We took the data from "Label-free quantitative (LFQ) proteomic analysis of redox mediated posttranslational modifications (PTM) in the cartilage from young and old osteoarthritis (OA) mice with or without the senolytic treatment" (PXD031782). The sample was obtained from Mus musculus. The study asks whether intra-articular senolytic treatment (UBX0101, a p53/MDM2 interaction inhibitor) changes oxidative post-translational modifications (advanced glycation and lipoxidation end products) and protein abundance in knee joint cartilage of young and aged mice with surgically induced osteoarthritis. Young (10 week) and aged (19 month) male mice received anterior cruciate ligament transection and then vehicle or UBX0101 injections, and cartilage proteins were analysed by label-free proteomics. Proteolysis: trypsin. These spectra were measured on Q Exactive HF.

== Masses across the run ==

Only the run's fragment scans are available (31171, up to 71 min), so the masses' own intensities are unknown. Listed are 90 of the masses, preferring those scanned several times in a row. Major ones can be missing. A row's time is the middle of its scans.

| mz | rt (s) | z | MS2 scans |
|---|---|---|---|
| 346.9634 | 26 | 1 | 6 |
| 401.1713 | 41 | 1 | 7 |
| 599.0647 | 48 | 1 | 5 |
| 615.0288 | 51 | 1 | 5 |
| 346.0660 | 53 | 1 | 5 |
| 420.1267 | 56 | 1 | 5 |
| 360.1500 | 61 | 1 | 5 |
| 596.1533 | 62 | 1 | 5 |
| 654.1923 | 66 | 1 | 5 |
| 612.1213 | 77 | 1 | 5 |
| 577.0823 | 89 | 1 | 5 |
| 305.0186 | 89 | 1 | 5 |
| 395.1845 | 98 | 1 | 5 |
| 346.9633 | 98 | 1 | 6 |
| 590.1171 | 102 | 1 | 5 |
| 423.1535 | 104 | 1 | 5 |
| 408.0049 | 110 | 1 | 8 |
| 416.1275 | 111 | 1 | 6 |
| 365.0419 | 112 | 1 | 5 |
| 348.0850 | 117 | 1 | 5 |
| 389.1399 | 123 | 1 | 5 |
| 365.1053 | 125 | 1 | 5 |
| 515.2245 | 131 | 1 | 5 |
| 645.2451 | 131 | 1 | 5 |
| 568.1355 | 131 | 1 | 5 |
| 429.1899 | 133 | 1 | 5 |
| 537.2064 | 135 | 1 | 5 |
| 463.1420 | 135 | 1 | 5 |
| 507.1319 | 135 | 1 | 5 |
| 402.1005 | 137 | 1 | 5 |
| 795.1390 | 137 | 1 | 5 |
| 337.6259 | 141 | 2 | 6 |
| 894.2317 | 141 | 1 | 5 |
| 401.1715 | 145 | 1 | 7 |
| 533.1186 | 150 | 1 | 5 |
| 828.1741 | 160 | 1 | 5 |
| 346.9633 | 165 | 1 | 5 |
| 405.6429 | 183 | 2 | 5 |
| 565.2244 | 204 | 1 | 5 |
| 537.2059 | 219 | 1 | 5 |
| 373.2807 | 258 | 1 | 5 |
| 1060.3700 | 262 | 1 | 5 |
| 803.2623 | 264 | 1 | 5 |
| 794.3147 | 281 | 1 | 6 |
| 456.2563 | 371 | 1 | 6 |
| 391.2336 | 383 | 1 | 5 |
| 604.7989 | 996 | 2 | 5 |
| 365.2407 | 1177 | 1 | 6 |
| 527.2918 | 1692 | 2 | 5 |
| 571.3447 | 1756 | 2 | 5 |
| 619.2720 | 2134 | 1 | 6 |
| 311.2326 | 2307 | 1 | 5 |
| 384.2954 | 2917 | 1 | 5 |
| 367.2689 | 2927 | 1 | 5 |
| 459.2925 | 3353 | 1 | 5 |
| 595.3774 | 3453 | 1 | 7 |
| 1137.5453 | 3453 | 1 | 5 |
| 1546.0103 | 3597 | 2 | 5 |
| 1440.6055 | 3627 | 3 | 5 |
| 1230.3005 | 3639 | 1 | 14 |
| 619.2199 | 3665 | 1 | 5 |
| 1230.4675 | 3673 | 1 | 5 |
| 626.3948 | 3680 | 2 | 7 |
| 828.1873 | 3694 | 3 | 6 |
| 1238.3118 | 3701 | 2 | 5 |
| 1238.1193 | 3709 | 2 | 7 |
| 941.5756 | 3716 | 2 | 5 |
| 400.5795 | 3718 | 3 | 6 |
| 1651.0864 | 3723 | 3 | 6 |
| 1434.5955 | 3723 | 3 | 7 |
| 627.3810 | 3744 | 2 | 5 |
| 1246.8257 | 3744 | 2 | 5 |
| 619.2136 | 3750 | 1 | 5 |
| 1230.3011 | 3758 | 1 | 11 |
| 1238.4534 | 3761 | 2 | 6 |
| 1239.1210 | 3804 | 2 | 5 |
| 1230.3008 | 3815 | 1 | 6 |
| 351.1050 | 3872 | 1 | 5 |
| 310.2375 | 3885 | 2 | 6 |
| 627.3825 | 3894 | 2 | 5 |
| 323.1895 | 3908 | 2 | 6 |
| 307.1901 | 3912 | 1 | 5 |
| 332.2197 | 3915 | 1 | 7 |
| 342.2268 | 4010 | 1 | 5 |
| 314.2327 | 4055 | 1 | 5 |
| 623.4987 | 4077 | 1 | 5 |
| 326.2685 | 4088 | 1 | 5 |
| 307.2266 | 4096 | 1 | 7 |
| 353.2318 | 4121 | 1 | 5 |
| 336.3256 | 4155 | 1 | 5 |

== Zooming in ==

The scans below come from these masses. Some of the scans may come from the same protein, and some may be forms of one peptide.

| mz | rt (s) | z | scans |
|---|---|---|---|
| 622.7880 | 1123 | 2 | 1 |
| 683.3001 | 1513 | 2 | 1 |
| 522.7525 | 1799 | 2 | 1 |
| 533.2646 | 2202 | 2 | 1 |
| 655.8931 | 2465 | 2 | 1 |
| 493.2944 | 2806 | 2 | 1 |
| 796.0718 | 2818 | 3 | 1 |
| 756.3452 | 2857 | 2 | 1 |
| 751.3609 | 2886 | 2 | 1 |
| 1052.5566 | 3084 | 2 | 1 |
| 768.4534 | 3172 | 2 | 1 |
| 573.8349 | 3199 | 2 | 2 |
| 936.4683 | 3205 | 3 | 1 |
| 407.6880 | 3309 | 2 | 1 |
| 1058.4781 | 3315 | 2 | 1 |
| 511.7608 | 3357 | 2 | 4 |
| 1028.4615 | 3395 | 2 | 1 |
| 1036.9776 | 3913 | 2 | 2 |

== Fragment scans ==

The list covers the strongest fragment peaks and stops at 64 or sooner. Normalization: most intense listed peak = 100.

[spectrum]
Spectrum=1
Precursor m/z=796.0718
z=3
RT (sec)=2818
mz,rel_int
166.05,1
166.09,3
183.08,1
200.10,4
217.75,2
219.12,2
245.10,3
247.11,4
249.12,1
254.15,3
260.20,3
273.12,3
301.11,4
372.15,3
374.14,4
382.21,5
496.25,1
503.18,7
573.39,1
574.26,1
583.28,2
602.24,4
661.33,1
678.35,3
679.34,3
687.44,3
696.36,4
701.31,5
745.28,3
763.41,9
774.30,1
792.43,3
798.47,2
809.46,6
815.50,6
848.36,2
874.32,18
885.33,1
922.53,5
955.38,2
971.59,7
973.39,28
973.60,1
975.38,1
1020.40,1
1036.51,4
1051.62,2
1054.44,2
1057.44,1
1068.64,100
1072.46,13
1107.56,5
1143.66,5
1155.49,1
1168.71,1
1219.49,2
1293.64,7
Best candidate: AQGDPM(ox)EEVVM(ox)VPGVQNSLLLK
Estimated probability: 99%
Also possible: none
Peak assignments: b2-NH3 (183.08); b2 (200.10); internal VM(ox)-CO (219.12); internal PM(ox) (245.10); internal VM(ox) (247.11); internal VPG (254.15); y2 (260.20); internal QGD (301.11); b4 (372.15); internal PM(ox)E (374.14); internal PGVQ (382.21); internal PGVQN (496.25); internal PM(ox)EE (503.18); y5 (573.39); internal PGVQNS (583.28); internal PM(ox)EEV (602.24); y6 (687.44); b7 (745.28); y7-NH3 (798.47); y7 (815.50); b8 (874.32); b9-H2O (955.38); y9 (971.59); b9 (973.39); y10-NH3 (1051.62); b10-H2O (1054.44); y10 (1068.64); b10 (1072.46); b11-CH4SO (1155.49); b11 (1219.49)

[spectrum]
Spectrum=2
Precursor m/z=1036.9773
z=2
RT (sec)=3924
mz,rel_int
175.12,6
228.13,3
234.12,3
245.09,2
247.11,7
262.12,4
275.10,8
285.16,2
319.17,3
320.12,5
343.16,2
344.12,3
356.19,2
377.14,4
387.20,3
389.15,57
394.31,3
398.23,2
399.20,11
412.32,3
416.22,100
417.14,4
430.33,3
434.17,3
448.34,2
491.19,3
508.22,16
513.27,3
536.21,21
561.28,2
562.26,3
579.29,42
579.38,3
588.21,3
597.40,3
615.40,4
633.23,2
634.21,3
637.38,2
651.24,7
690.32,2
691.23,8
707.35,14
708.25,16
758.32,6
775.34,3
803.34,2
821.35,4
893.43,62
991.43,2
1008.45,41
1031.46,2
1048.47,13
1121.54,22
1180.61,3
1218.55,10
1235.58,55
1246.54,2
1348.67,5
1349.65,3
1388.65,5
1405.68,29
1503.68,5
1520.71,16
Best candidate: QYNFDGLNLDWQYPGSR
Estimated probability: 99%
Also possible: none
Peak assignments: y1 (175.12); internal LN (228.13); internal NF-CO (234.12); internal NF (262.12); b2-NH3 (275.10); internal GLN (285.16); y3 (319.17); internal FDG (320.12); internal NLD (343.16); internal NFD (377.14); b3-NH3 (389.15); y4-NH3 (399.20); y4 (416.22); internal NFDG (434.17); b4-NH3 (536.21); y9^2 (561.28); y5-NH3 (562.26); y5 (579.29); b5-NH3 (651.24); y6-NH3 (690.32); y6 (707.35); b7-NH3 (821.35); y7 (893.43); y8-NH3 (991.43); y8 (1008.45); b9-NH3 (1048.47); y9 (1121.54); y10-NH3 (1218.55); y10 (1235.58); y11 (1348.67); y12-NH3 (1388.65); y12 (1405.68); y13-NH3 (1503.68); y13 (1520.71)

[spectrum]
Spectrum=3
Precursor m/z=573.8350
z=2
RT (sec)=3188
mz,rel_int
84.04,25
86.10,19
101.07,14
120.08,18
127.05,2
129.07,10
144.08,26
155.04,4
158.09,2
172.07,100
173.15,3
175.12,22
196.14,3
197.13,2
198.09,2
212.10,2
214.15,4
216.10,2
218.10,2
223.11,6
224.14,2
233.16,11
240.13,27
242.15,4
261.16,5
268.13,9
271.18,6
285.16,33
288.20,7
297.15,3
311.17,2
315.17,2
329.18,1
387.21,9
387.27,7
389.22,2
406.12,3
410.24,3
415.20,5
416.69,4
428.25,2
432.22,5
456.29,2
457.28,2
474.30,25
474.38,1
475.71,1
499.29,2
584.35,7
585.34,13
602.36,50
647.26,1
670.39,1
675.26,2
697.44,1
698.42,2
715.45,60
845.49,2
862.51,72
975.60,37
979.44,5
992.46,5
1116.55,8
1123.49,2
Best candidate: (carb)-QIFIQSVIR
Estimated probability: 90%
Also possible: none
Peak assignments: imm(Q-NH3) (84.04); imm(L/I) (86.10); imm(Q) (101.07); imm(F) (120.08); a1 (144.08); y1-NH3 (158.09); b1 (172.07); y1 (175.12); internal QS-H2O (198.09); internal IQ-CO (214.15); internal QS (216.10); internal IF-CO (233.16); internal IQ (242.15); internal IF (261.16); b2-NH3 (268.13); y2-NH3 (271.18); b2 (285.16); y2 (288.20); internal QSV-H2O (297.15); internal IQS-H2O (311.17); internal QSV (315.17); internal IQS (329.18); y3 (387.27); internal FIQ (389.22); b3-NH3 (415.20); internal IQSV (428.25); b3 (432.22); y4-H2O (456.29); y4-NH3 (457.28); y4 (474.30); y5-H2O (584.35); y5-NH3 (585.34); y5 (602.36); y6-H2O (697.44); y6-NH3 (698.42); y6 (715.45); y7-NH3 (845.49); y7 (862.51); y8 (975.60)

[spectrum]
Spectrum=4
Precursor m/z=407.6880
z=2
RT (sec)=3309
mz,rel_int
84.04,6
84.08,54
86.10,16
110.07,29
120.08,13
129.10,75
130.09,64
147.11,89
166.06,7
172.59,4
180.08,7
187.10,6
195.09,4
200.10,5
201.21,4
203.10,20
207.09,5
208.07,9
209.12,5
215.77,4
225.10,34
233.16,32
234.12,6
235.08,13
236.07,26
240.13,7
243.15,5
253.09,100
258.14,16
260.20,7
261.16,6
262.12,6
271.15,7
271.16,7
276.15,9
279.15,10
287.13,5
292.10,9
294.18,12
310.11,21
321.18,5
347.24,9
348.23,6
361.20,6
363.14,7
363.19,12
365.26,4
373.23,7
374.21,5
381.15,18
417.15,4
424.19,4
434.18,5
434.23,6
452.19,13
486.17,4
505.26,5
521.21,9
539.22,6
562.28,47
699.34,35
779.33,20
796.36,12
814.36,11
Best candidate: DHGAASEK
Estimated probability: 99%
Also possible: none
Peak assignments: imm(E-H2O) (84.04); imm(K-NH3) (84.08); imm(H) (110.07); y1-H2O (129.10); y1-NH3 (130.09); y1 (147.11); internal HG (195.09); internal GAA (200.10); a2 (225.10); b2-H2O (235.08); b2 (253.09); y2-H2O (258.14); y2 (276.15); internal GAAS (287.13); b3-H2O (292.10); b3 (310.11); b4-H2O (363.14); y3 (363.19); b4 (381.15); a5 (424.19); b5-H2O (434.18); b5 (452.19); y5 (505.26); b6-H2O (521.21); b6 (539.22); y6 (562.28); y7 (699.34); parent (814.36)

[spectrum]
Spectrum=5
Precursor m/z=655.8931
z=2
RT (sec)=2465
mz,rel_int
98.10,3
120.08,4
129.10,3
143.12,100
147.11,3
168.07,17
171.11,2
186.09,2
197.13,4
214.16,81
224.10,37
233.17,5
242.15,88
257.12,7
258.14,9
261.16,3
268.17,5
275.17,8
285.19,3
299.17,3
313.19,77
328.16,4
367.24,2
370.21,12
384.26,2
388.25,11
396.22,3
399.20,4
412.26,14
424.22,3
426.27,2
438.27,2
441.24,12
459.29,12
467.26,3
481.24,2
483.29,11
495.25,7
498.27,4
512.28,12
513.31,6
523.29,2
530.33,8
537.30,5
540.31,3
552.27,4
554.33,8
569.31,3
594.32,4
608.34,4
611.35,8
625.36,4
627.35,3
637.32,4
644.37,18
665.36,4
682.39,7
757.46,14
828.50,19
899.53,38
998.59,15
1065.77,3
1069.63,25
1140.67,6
Best candidate: (cam)-LAAVAAINAAIQK
Estimated probability: 85%
Also possible: none
Peak assignments: y1-H2O (129.10); a1 (143.12); y1 (147.11); b1 (171.11); internal NA (186.09); a2 (214.16); b2 (242.15); internal NAA (257.12); y2-NH3 (258.14); y2 (275.17); a3 (285.19); internal AIN (299.17); b3 (313.19); internal AAIN (370.21); y3 (388.25); b4 (412.26); y4 (459.29); b5 (483.29); y5 (530.33); b6 (554.33); y6-NH3 (627.35); y6 (644.37); y7 (757.46); y8 (828.50); y9 (899.53); y10 (998.59); y11 (1069.63); y12 (1140.67)

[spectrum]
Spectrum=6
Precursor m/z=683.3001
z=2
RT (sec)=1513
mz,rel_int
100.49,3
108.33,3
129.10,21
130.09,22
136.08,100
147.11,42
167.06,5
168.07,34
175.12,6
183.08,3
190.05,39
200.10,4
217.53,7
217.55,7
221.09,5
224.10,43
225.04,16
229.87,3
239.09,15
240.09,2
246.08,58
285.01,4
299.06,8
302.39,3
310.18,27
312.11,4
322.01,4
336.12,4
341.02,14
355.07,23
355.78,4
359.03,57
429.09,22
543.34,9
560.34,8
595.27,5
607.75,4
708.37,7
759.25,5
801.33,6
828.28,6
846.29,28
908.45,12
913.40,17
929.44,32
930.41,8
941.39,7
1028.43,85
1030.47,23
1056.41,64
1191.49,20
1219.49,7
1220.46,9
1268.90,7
Best candidate: DGYTGENSPLYK, carrying a sodium ion in place of a proton (+21.982 Da) at an undetermined site
Estimated probability: 90%
Also possible: none
Peak assignments: y1-H2O (129.10); y1-NH3 (130.09); imm(Y) (136.08); y1 (147.11); y2 (310.18); b3 (336.12); b7 (759.25); b8-H2O (828.28); b8 (846.29); y8 (929.44); a10 (1028.43); y9 (1030.47); b10 (1056.41); a11 (1191.49); b11 (1219.49)

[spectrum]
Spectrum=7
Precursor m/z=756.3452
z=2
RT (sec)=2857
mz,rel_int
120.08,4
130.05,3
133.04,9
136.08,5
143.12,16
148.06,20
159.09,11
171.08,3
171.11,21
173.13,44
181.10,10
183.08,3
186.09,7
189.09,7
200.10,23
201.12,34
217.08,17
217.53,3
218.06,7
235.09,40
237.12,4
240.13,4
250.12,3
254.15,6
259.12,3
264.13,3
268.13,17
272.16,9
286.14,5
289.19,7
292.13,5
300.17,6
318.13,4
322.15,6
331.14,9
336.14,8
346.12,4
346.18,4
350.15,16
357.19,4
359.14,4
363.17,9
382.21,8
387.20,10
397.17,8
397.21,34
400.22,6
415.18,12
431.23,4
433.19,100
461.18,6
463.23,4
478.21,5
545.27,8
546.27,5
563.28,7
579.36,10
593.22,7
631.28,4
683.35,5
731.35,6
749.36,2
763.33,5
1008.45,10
Best candidate: SIAQYWLGC(cam)PTSE
Estimated probability: 99%
Also possible: none
Peak assignments: y1-H2O (130.05); imm(C(cam)) (133.04); imm(Y) (136.08); internal LG-CO (143.12); y1 (148.06); imm(W) (159.09); internal TS-H2O (171.08); internal LG (171.11); a2 (173.13); internal TS (189.09); internal AQ (200.10); b2 (201.12); y2-H2O (217.08); internal GC(cam) (218.06); y2 (235.09); b3-H2O (254.15); internal QY-CO (264.13); internal PTS-H2O (268.13); b3 (272.16); internal PTS (286.14); internal QY (292.13); internal WL (300.17); internal YW-CO (322.15); internal LGC(cam) (331.14); y3 (336.14); internal YW (350.15); internal WLG (357.19); internal C(cam)PT (359.14); internal AQY (363.17); b4-H2O (382.21); b4 (400.22); y4-H2O (415.18); y4 (433.19); internal YWL (463.23); internal QYW (478.21); b5-H2O (545.27); b5 (563.28); y5 (593.22); b6-H2O (731.35); b6 (749.36); y7 (763.33)

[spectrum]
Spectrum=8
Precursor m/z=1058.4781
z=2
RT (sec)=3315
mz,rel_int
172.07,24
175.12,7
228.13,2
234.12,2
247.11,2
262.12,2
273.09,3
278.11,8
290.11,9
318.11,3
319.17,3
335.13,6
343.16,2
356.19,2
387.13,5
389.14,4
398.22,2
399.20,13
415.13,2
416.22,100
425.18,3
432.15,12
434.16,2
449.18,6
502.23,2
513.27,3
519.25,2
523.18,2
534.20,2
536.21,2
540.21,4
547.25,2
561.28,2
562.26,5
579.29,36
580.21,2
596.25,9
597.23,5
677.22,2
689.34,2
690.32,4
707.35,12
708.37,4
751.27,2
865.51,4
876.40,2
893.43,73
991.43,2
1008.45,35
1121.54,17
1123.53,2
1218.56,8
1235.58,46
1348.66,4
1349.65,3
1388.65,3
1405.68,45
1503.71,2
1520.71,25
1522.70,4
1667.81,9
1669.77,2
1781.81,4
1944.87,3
Against scan 2, the neutral mass is about 43.00 Da heavier. The peaks in common include scan 2's y6, y7, y8, y9, y10, y11, y12 and y13.
Best candidate: (carb)-QYNFDGLNLDWQYPGSR
Estimated probability: 90%
Also possible: none
Peak assignments: b1 (172.07); y1 (175.12); internal LN (228.13); internal NF-CO (234.12); internal NF (262.12); internal YN (278.11); b2-NH3 (318.11); y3 (319.17); b2 (335.13); internal NLD (343.16); y4-H2O (398.22); y4-NH3 (399.20); y4 (416.22); internal YNF (425.18); b3-NH3 (432.15); internal NFDG (434.16); b3 (449.18); internal YNFD (540.21); y5-NH3 (562.26); y5 (579.29); b4 (596.25); y6-H2O (689.34); y6-NH3 (690.32); y6 (707.35); b6-NH3 (751.27); y7-NH3 (876.40); y7 (893.43); y8-NH3 (991.43); y8 (1008.45); y9 (1121.54); y10-NH3 (1218.56); y10 (1235.58); y11 (1348.66); y12-NH3 (1388.65); y12 (1405.68); y13 (1520.71); y16 (1944.87)

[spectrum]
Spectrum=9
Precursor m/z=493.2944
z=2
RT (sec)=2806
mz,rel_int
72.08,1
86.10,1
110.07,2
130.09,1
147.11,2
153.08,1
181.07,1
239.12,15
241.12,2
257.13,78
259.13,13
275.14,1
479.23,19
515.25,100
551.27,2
Best candidate: (carb)-HLFSVLVK
Estimated probability: 35%
Also possible: none
Peak assignments: imm(V) (72.08); imm(L/I) (86.10); imm(H) (110.07); y1-NH3 (130.09); y1 (147.11); a1 (153.08); b1 (181.07)

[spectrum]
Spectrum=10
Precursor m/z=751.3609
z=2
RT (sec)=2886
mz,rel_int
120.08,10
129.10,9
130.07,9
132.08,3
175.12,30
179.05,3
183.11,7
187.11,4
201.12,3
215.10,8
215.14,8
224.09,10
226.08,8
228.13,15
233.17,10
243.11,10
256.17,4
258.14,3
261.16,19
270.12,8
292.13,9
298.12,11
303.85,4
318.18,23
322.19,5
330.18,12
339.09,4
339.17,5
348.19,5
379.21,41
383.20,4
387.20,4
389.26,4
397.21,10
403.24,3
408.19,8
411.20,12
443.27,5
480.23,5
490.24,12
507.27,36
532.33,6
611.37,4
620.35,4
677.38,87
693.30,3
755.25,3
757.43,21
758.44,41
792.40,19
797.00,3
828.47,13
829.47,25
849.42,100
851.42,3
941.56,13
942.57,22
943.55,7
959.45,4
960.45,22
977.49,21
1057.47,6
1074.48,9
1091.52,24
Best candidate: (pyro)-QWLNQGDGIQGFR
Estimated probability: 99%
Also possible: none
Peak assignments: imm(F) (120.08); y1 (175.12); internal LN (228.13); internal NQ (243.11); a2 (270.12); b2 (298.12); y2 (322.19); y3 (379.21); b3 (411.20); y4-NH3 (490.24); y4 (507.27); y5 (620.35); y6 (677.38); b6-NH3 (693.30); y7 (792.40); y8 (849.42); y9-NH3 (960.45); y9 (977.49); y10 (1091.52)

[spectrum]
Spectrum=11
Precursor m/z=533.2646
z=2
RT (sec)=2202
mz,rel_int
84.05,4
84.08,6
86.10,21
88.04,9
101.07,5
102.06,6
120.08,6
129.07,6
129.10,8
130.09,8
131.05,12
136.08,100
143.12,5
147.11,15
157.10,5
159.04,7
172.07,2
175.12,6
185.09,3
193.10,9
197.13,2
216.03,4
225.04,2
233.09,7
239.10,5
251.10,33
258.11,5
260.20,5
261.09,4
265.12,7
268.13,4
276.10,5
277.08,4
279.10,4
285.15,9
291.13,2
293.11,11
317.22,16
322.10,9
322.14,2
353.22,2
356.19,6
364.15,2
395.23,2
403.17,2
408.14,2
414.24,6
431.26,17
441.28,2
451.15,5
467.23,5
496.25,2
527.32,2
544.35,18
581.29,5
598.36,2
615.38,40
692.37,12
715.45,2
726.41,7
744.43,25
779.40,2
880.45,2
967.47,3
Best candidate: (carb)-DYEALNGLK
Estimated probability: 90%
Also possible: none
Peak assignments: imm(E-H2O) (84.05); imm(K-NH3) (84.08); imm(L/I) (86.10); imm(D) (88.04); imm(E) (102.06); y1-H2O (129.10); y1-NH3 (130.09); a1 (131.05); imm(Y) (136.08); y1 (147.11); b1 (159.04); internal NG (172.07); y2 (260.20); internal YE-CO (265.12); internal LNG (285.15); internal YE (293.11); y3 (317.22); b2 (322.10); internal ALNG (356.19); internal YEA (364.15); y4-NH3 (414.24); y4 (431.26); b3 (451.15); y5-NH3 (527.32); y5 (544.35); y6-NH3 (598.36); y6 (615.38); y7-H2O (726.41); y7 (744.43)

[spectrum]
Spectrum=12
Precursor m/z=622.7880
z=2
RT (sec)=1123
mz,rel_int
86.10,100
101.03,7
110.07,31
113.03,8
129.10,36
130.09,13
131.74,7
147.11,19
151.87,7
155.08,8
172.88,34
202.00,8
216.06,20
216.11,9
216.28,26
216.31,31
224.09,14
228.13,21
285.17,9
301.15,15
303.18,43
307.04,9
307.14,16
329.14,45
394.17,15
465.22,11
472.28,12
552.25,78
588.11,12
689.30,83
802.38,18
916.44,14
Best candidate: (carb)-GDLNIHSASC(cam)K
Estimated probability: 90%
Also possible: none
Peak assignments: imm(L/I) (86.10); b1 (101.03); imm(H) (110.07); y1-H2O (129.10); y1-NH3 (130.09); y1 (147.11); b2 (216.06); internal LN (228.13); a3 (301.15); y2 (307.14); b3 (329.14); y3 (394.17); y4 (465.22); y5 (552.25); y6 (689.30); y7 (802.38); y8 (916.44)

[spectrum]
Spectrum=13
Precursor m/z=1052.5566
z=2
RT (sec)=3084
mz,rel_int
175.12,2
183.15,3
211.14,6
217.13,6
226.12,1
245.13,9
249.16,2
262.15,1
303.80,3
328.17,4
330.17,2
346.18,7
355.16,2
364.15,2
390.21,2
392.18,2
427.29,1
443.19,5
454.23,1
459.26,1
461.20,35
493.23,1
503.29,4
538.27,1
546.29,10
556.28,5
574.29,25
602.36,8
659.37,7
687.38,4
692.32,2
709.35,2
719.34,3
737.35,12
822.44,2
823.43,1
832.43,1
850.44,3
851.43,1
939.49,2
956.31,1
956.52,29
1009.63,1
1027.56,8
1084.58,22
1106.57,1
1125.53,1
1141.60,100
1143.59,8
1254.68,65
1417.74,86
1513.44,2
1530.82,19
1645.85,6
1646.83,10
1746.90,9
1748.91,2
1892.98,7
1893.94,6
Best candidate: IPFTDIYIGGAPQEVLQSR
Estimated probability: 99%
Also possible: none
Peak assignments: y1 (175.12); a2 (183.15); b2 (211.14); internal PQ (226.12); y2-NH3 (245.13); y2 (262.15); internal PFT-H2O (328.17); internal TDI (330.17); internal PFT (346.18); internal PQE (355.16); internal FTD (364.15); y3 (390.21); internal DIY (392.18); internal PQEV (454.23); b4 (459.26); internal PFTD (461.20); internal TDIY (493.23); y4 (503.29); a5 (546.29); b5-H2O (556.28); b5 (574.29); y5 (602.36); a6 (659.37); b6 (687.38); internal PFTDIY (737.35); a7 (822.44); y15^2 (823.43); b7-H2O (832.43); b7 (850.44); y8-NH3 (939.49); y8 (956.52); y9 (1027.56); y10 (1084.58); y11 (1141.60); y12 (1254.68); y13 (1417.74); y14 (1530.82); y15 (1645.85); y16 (1746.90); y17 (1893.94)

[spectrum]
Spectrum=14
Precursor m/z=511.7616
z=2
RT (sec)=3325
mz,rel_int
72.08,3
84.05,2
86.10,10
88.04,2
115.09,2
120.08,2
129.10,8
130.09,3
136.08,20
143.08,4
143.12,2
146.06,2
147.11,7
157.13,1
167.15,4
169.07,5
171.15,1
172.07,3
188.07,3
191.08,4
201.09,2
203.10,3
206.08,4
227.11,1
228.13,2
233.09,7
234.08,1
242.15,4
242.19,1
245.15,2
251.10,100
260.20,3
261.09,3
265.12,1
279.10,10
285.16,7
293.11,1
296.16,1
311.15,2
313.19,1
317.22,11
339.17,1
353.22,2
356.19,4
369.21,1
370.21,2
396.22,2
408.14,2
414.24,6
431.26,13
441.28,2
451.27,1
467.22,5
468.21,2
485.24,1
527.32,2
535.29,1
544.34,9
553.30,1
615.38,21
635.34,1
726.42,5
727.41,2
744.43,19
Relative to scan 11, this peptide measures about 43.01 Da lighter. Recurring here: that scan's y1, y2, y3, y4, y5, y6 and y7. Moved by the same mass: scan 11's b2 to 279.10, b3 to 408.14.
Best candidate: DYEALNGLK
Estimated probability: 99%
Also possible: none
Peak assignments: imm(E-H2O) (84.05); imm(L/I) (86.10); a1 (88.04); y1-H2O (129.10); y1-NH3 (130.09); imm(Y) (136.08); y1 (147.11); internal NG (172.07); internal EA (201.09); internal LN (228.13); y2-H2O (242.19); a2 (251.10); y2 (260.20); b2-H2O (261.09); internal YE-CO (265.12); b2 (279.10); internal LNG (285.16); internal YE (293.11); y3 (317.22); internal ALNG (356.19); b3 (408.14); y4-NH3 (414.24); y4 (431.26); y5-NH3 (527.32); y5 (544.34); y6 (615.38); y7-H2O (726.42); y7 (744.43)

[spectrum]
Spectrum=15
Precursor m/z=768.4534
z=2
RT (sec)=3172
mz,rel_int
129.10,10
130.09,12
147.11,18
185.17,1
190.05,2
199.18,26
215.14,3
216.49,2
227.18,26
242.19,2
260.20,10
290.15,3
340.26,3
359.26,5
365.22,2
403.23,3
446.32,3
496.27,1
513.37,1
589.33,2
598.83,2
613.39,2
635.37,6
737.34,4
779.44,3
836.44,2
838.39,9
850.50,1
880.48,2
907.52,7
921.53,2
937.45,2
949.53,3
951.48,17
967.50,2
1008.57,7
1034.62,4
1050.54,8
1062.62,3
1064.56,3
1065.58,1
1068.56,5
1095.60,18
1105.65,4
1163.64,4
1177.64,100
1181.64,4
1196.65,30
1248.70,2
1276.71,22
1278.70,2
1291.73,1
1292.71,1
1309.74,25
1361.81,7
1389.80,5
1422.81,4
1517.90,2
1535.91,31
Best candidate: unknown

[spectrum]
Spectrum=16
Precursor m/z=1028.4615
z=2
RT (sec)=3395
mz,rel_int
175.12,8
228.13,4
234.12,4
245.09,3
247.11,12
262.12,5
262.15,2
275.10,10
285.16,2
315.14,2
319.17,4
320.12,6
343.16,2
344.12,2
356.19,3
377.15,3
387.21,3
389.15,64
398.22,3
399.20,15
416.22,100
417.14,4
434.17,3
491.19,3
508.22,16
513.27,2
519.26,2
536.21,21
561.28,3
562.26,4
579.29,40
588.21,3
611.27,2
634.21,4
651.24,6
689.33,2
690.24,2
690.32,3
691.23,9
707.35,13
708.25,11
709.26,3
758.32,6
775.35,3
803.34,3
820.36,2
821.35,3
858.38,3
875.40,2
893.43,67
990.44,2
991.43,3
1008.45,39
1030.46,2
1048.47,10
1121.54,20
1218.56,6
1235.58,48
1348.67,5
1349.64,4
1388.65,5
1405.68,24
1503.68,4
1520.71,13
Relative to scan 2, this peptide measures about 17.03 Da lighter. The peaks in common include scan 2's y6, y7, y8, y9, y10, y11, y12 and y13.
Best candidate: (pyro)-QYNFDGLNLDWQYPGSR
Estimated probability: 99%
Also possible: none
Peak assignments: y1 (175.12); internal LN (228.13); internal NF-CO (234.12); a2 (247.11); internal NF (262.12); y2 (262.15); b2 (275.10); internal GLN (285.16); internal WQ (315.14); y3 (319.17); internal FDG (320.12); internal NLD (343.16); internal NFD (377.15); b3 (389.15); y4-H2O (398.22); y4-NH3 (399.20); y4 (416.22); internal NFDG (434.17); a4 (508.22); b4 (536.21); y5-NH3 (562.26); y5 (579.29); b5-NH3 (634.21); b5 (651.24); y6-H2O (689.33); y6-NH3 (690.32); b6-NH3 (691.23); y6 (707.35); b7-H2O (803.34); b7 (821.35); y7 (893.43); y8-H2O (990.44); y8-NH3 (991.43); y8 (1008.45); b9-H2O (1030.46); b9 (1048.47); y9 (1121.54); y10-NH3 (1218.56); y10 (1235.58); y11 (1348.67); y12-NH3 (1388.65); y12 (1405.68); y13-NH3 (1503.68); y13 (1520.71)

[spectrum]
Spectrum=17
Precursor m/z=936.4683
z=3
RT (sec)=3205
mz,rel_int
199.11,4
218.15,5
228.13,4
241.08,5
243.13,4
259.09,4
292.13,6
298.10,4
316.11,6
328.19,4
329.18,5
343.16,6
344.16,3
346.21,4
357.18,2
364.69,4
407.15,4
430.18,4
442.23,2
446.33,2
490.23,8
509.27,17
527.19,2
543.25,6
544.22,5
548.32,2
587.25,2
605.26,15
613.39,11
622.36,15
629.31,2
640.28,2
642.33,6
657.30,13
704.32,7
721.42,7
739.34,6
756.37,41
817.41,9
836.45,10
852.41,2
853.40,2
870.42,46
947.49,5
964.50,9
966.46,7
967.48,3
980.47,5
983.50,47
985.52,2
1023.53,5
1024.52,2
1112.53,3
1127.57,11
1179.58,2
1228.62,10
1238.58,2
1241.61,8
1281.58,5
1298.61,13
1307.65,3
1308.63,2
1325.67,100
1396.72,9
Best candidate: NPNAM(ox)LVNLEEGLAPTYQDVLYQAK
Estimated probability: 99%
Also possible: none
Peak assignments: internal PT (199.11); y2 (218.15); internal NL (228.13); internal EE-H2O (241.08); internal LE (243.13); internal EE (259.09); internal YQ (292.13); internal EEG-H2O (298.10); internal EEG (316.11); y3-NH3 (329.18); internal QDV (343.16); y3 (346.21); internal NLE (357.18); internal YQD (407.15); internal PNAM(ox) (430.18); internal PTYQ (490.23); y4 (509.27); b5-NH3 (527.19); b5 (544.22); internal PTYQD (605.26); y5 (622.36); a6 (629.31); b6-NH3 (640.28); internal PNAM(ox)LV (642.33); b6 (657.30); internal PTYQDV (704.32); y6 (721.42); b7-NH3 (739.34); b7 (756.37); y7 (836.45); b8-H2O (852.41); b8 (870.42); y8-NH3 (947.49); y8 (964.50); b9-NH3 (966.46); b9 (983.50); b10 (1112.53); y9 (1127.57); y10 (1228.62); b12-NH3 (1281.58); b12 (1298.61); y11-H2O (1307.65); y11-NH3 (1308.63); y11 (1325.67); y12 (1396.72)

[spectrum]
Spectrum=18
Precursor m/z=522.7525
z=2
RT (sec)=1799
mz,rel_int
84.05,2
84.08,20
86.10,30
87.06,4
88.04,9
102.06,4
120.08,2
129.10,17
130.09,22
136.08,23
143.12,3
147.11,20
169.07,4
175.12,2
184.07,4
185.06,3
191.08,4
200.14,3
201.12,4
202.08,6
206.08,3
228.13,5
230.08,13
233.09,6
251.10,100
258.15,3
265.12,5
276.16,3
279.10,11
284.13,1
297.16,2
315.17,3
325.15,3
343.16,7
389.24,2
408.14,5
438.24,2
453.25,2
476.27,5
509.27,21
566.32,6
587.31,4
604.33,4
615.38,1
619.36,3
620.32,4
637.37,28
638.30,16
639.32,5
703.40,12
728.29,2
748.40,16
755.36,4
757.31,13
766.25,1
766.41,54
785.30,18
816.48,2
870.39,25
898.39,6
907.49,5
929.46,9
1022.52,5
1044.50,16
Best candidate: no reliable match

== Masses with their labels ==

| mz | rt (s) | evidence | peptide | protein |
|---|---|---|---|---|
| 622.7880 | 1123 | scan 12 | (carb)-GDLNIHSASC(cam)K | Chil3 |
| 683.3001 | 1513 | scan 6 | DGYTGENSPLYK and a sodium ion in place of a proton (+21.982 Da), position not fixed by the fragments | Chil3 |
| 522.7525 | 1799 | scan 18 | unlabelled | - |
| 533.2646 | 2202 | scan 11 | (carb)-DYEALNGLK | Chil3 (or a close relative) |
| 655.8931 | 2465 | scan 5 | (cam)-LAAVAAINAAIQK | Iqgap1 |
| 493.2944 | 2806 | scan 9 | (carb)-HLFSVLVK (only a guess) | Chil3, if the peptide is right |
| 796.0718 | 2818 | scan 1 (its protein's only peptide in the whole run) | AQGDPM(ox)EEVVM(ox)VPGVQNSLLLK | Col14a1 (rests on one peptide) |
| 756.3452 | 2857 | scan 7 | SIAQYWLGC(cam)PTSE | Vtn |
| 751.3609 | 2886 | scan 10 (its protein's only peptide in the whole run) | (pyro)-QWLNQGDGIQGFR | Tgfb1 (rests on one peptide) |
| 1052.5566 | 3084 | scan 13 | IPFTDIYIGGAPQEVLQSR | Lama4 |
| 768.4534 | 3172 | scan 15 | unlabelled | - |
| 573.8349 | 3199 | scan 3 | (carb)-QIFIQSVIR | Chil3 |
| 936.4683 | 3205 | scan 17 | NPNAM(ox)LVNLEEGLAPTYQDVLYQAK | Iqgap1 |
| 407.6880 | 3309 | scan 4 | DHGAASEK | Chil3 (or a close relative) |
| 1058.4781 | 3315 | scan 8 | (carb)-QYNFDGLNLDWQYPGSR | Chil3 (or a close relative) |
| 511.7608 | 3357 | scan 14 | DYEALNGLK | Chil3 (or a close relative) |
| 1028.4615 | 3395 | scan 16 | (pyro)-QYNFDGLNLDWQYPGSR | Chil3 (or a close relative) |
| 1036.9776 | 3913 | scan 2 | QYNFDGLNLDWQYPGSR | Chil3 (or a close relative) |

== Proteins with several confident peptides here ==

- Scans 2, 3, 4, 6, 8, 11, 12, 14 and 16: 6 peptides of Chitinase-like protein 3 (Chil3, O35744). These scans cover residues 76-84, 117-125, 129-145, 219-230, 252-259 and 385-395 of its 398 residues. 3 of the peptides could also come from a close relative. Scan 9 may belong here too.
- Scans 5 and 17: 2 peptides of Ras GTPase-activating-like protein IQGAP1 (Iqgap1, Q9JKF1). These scans cover residues 242-266 and 389-401 of its 1657 residues.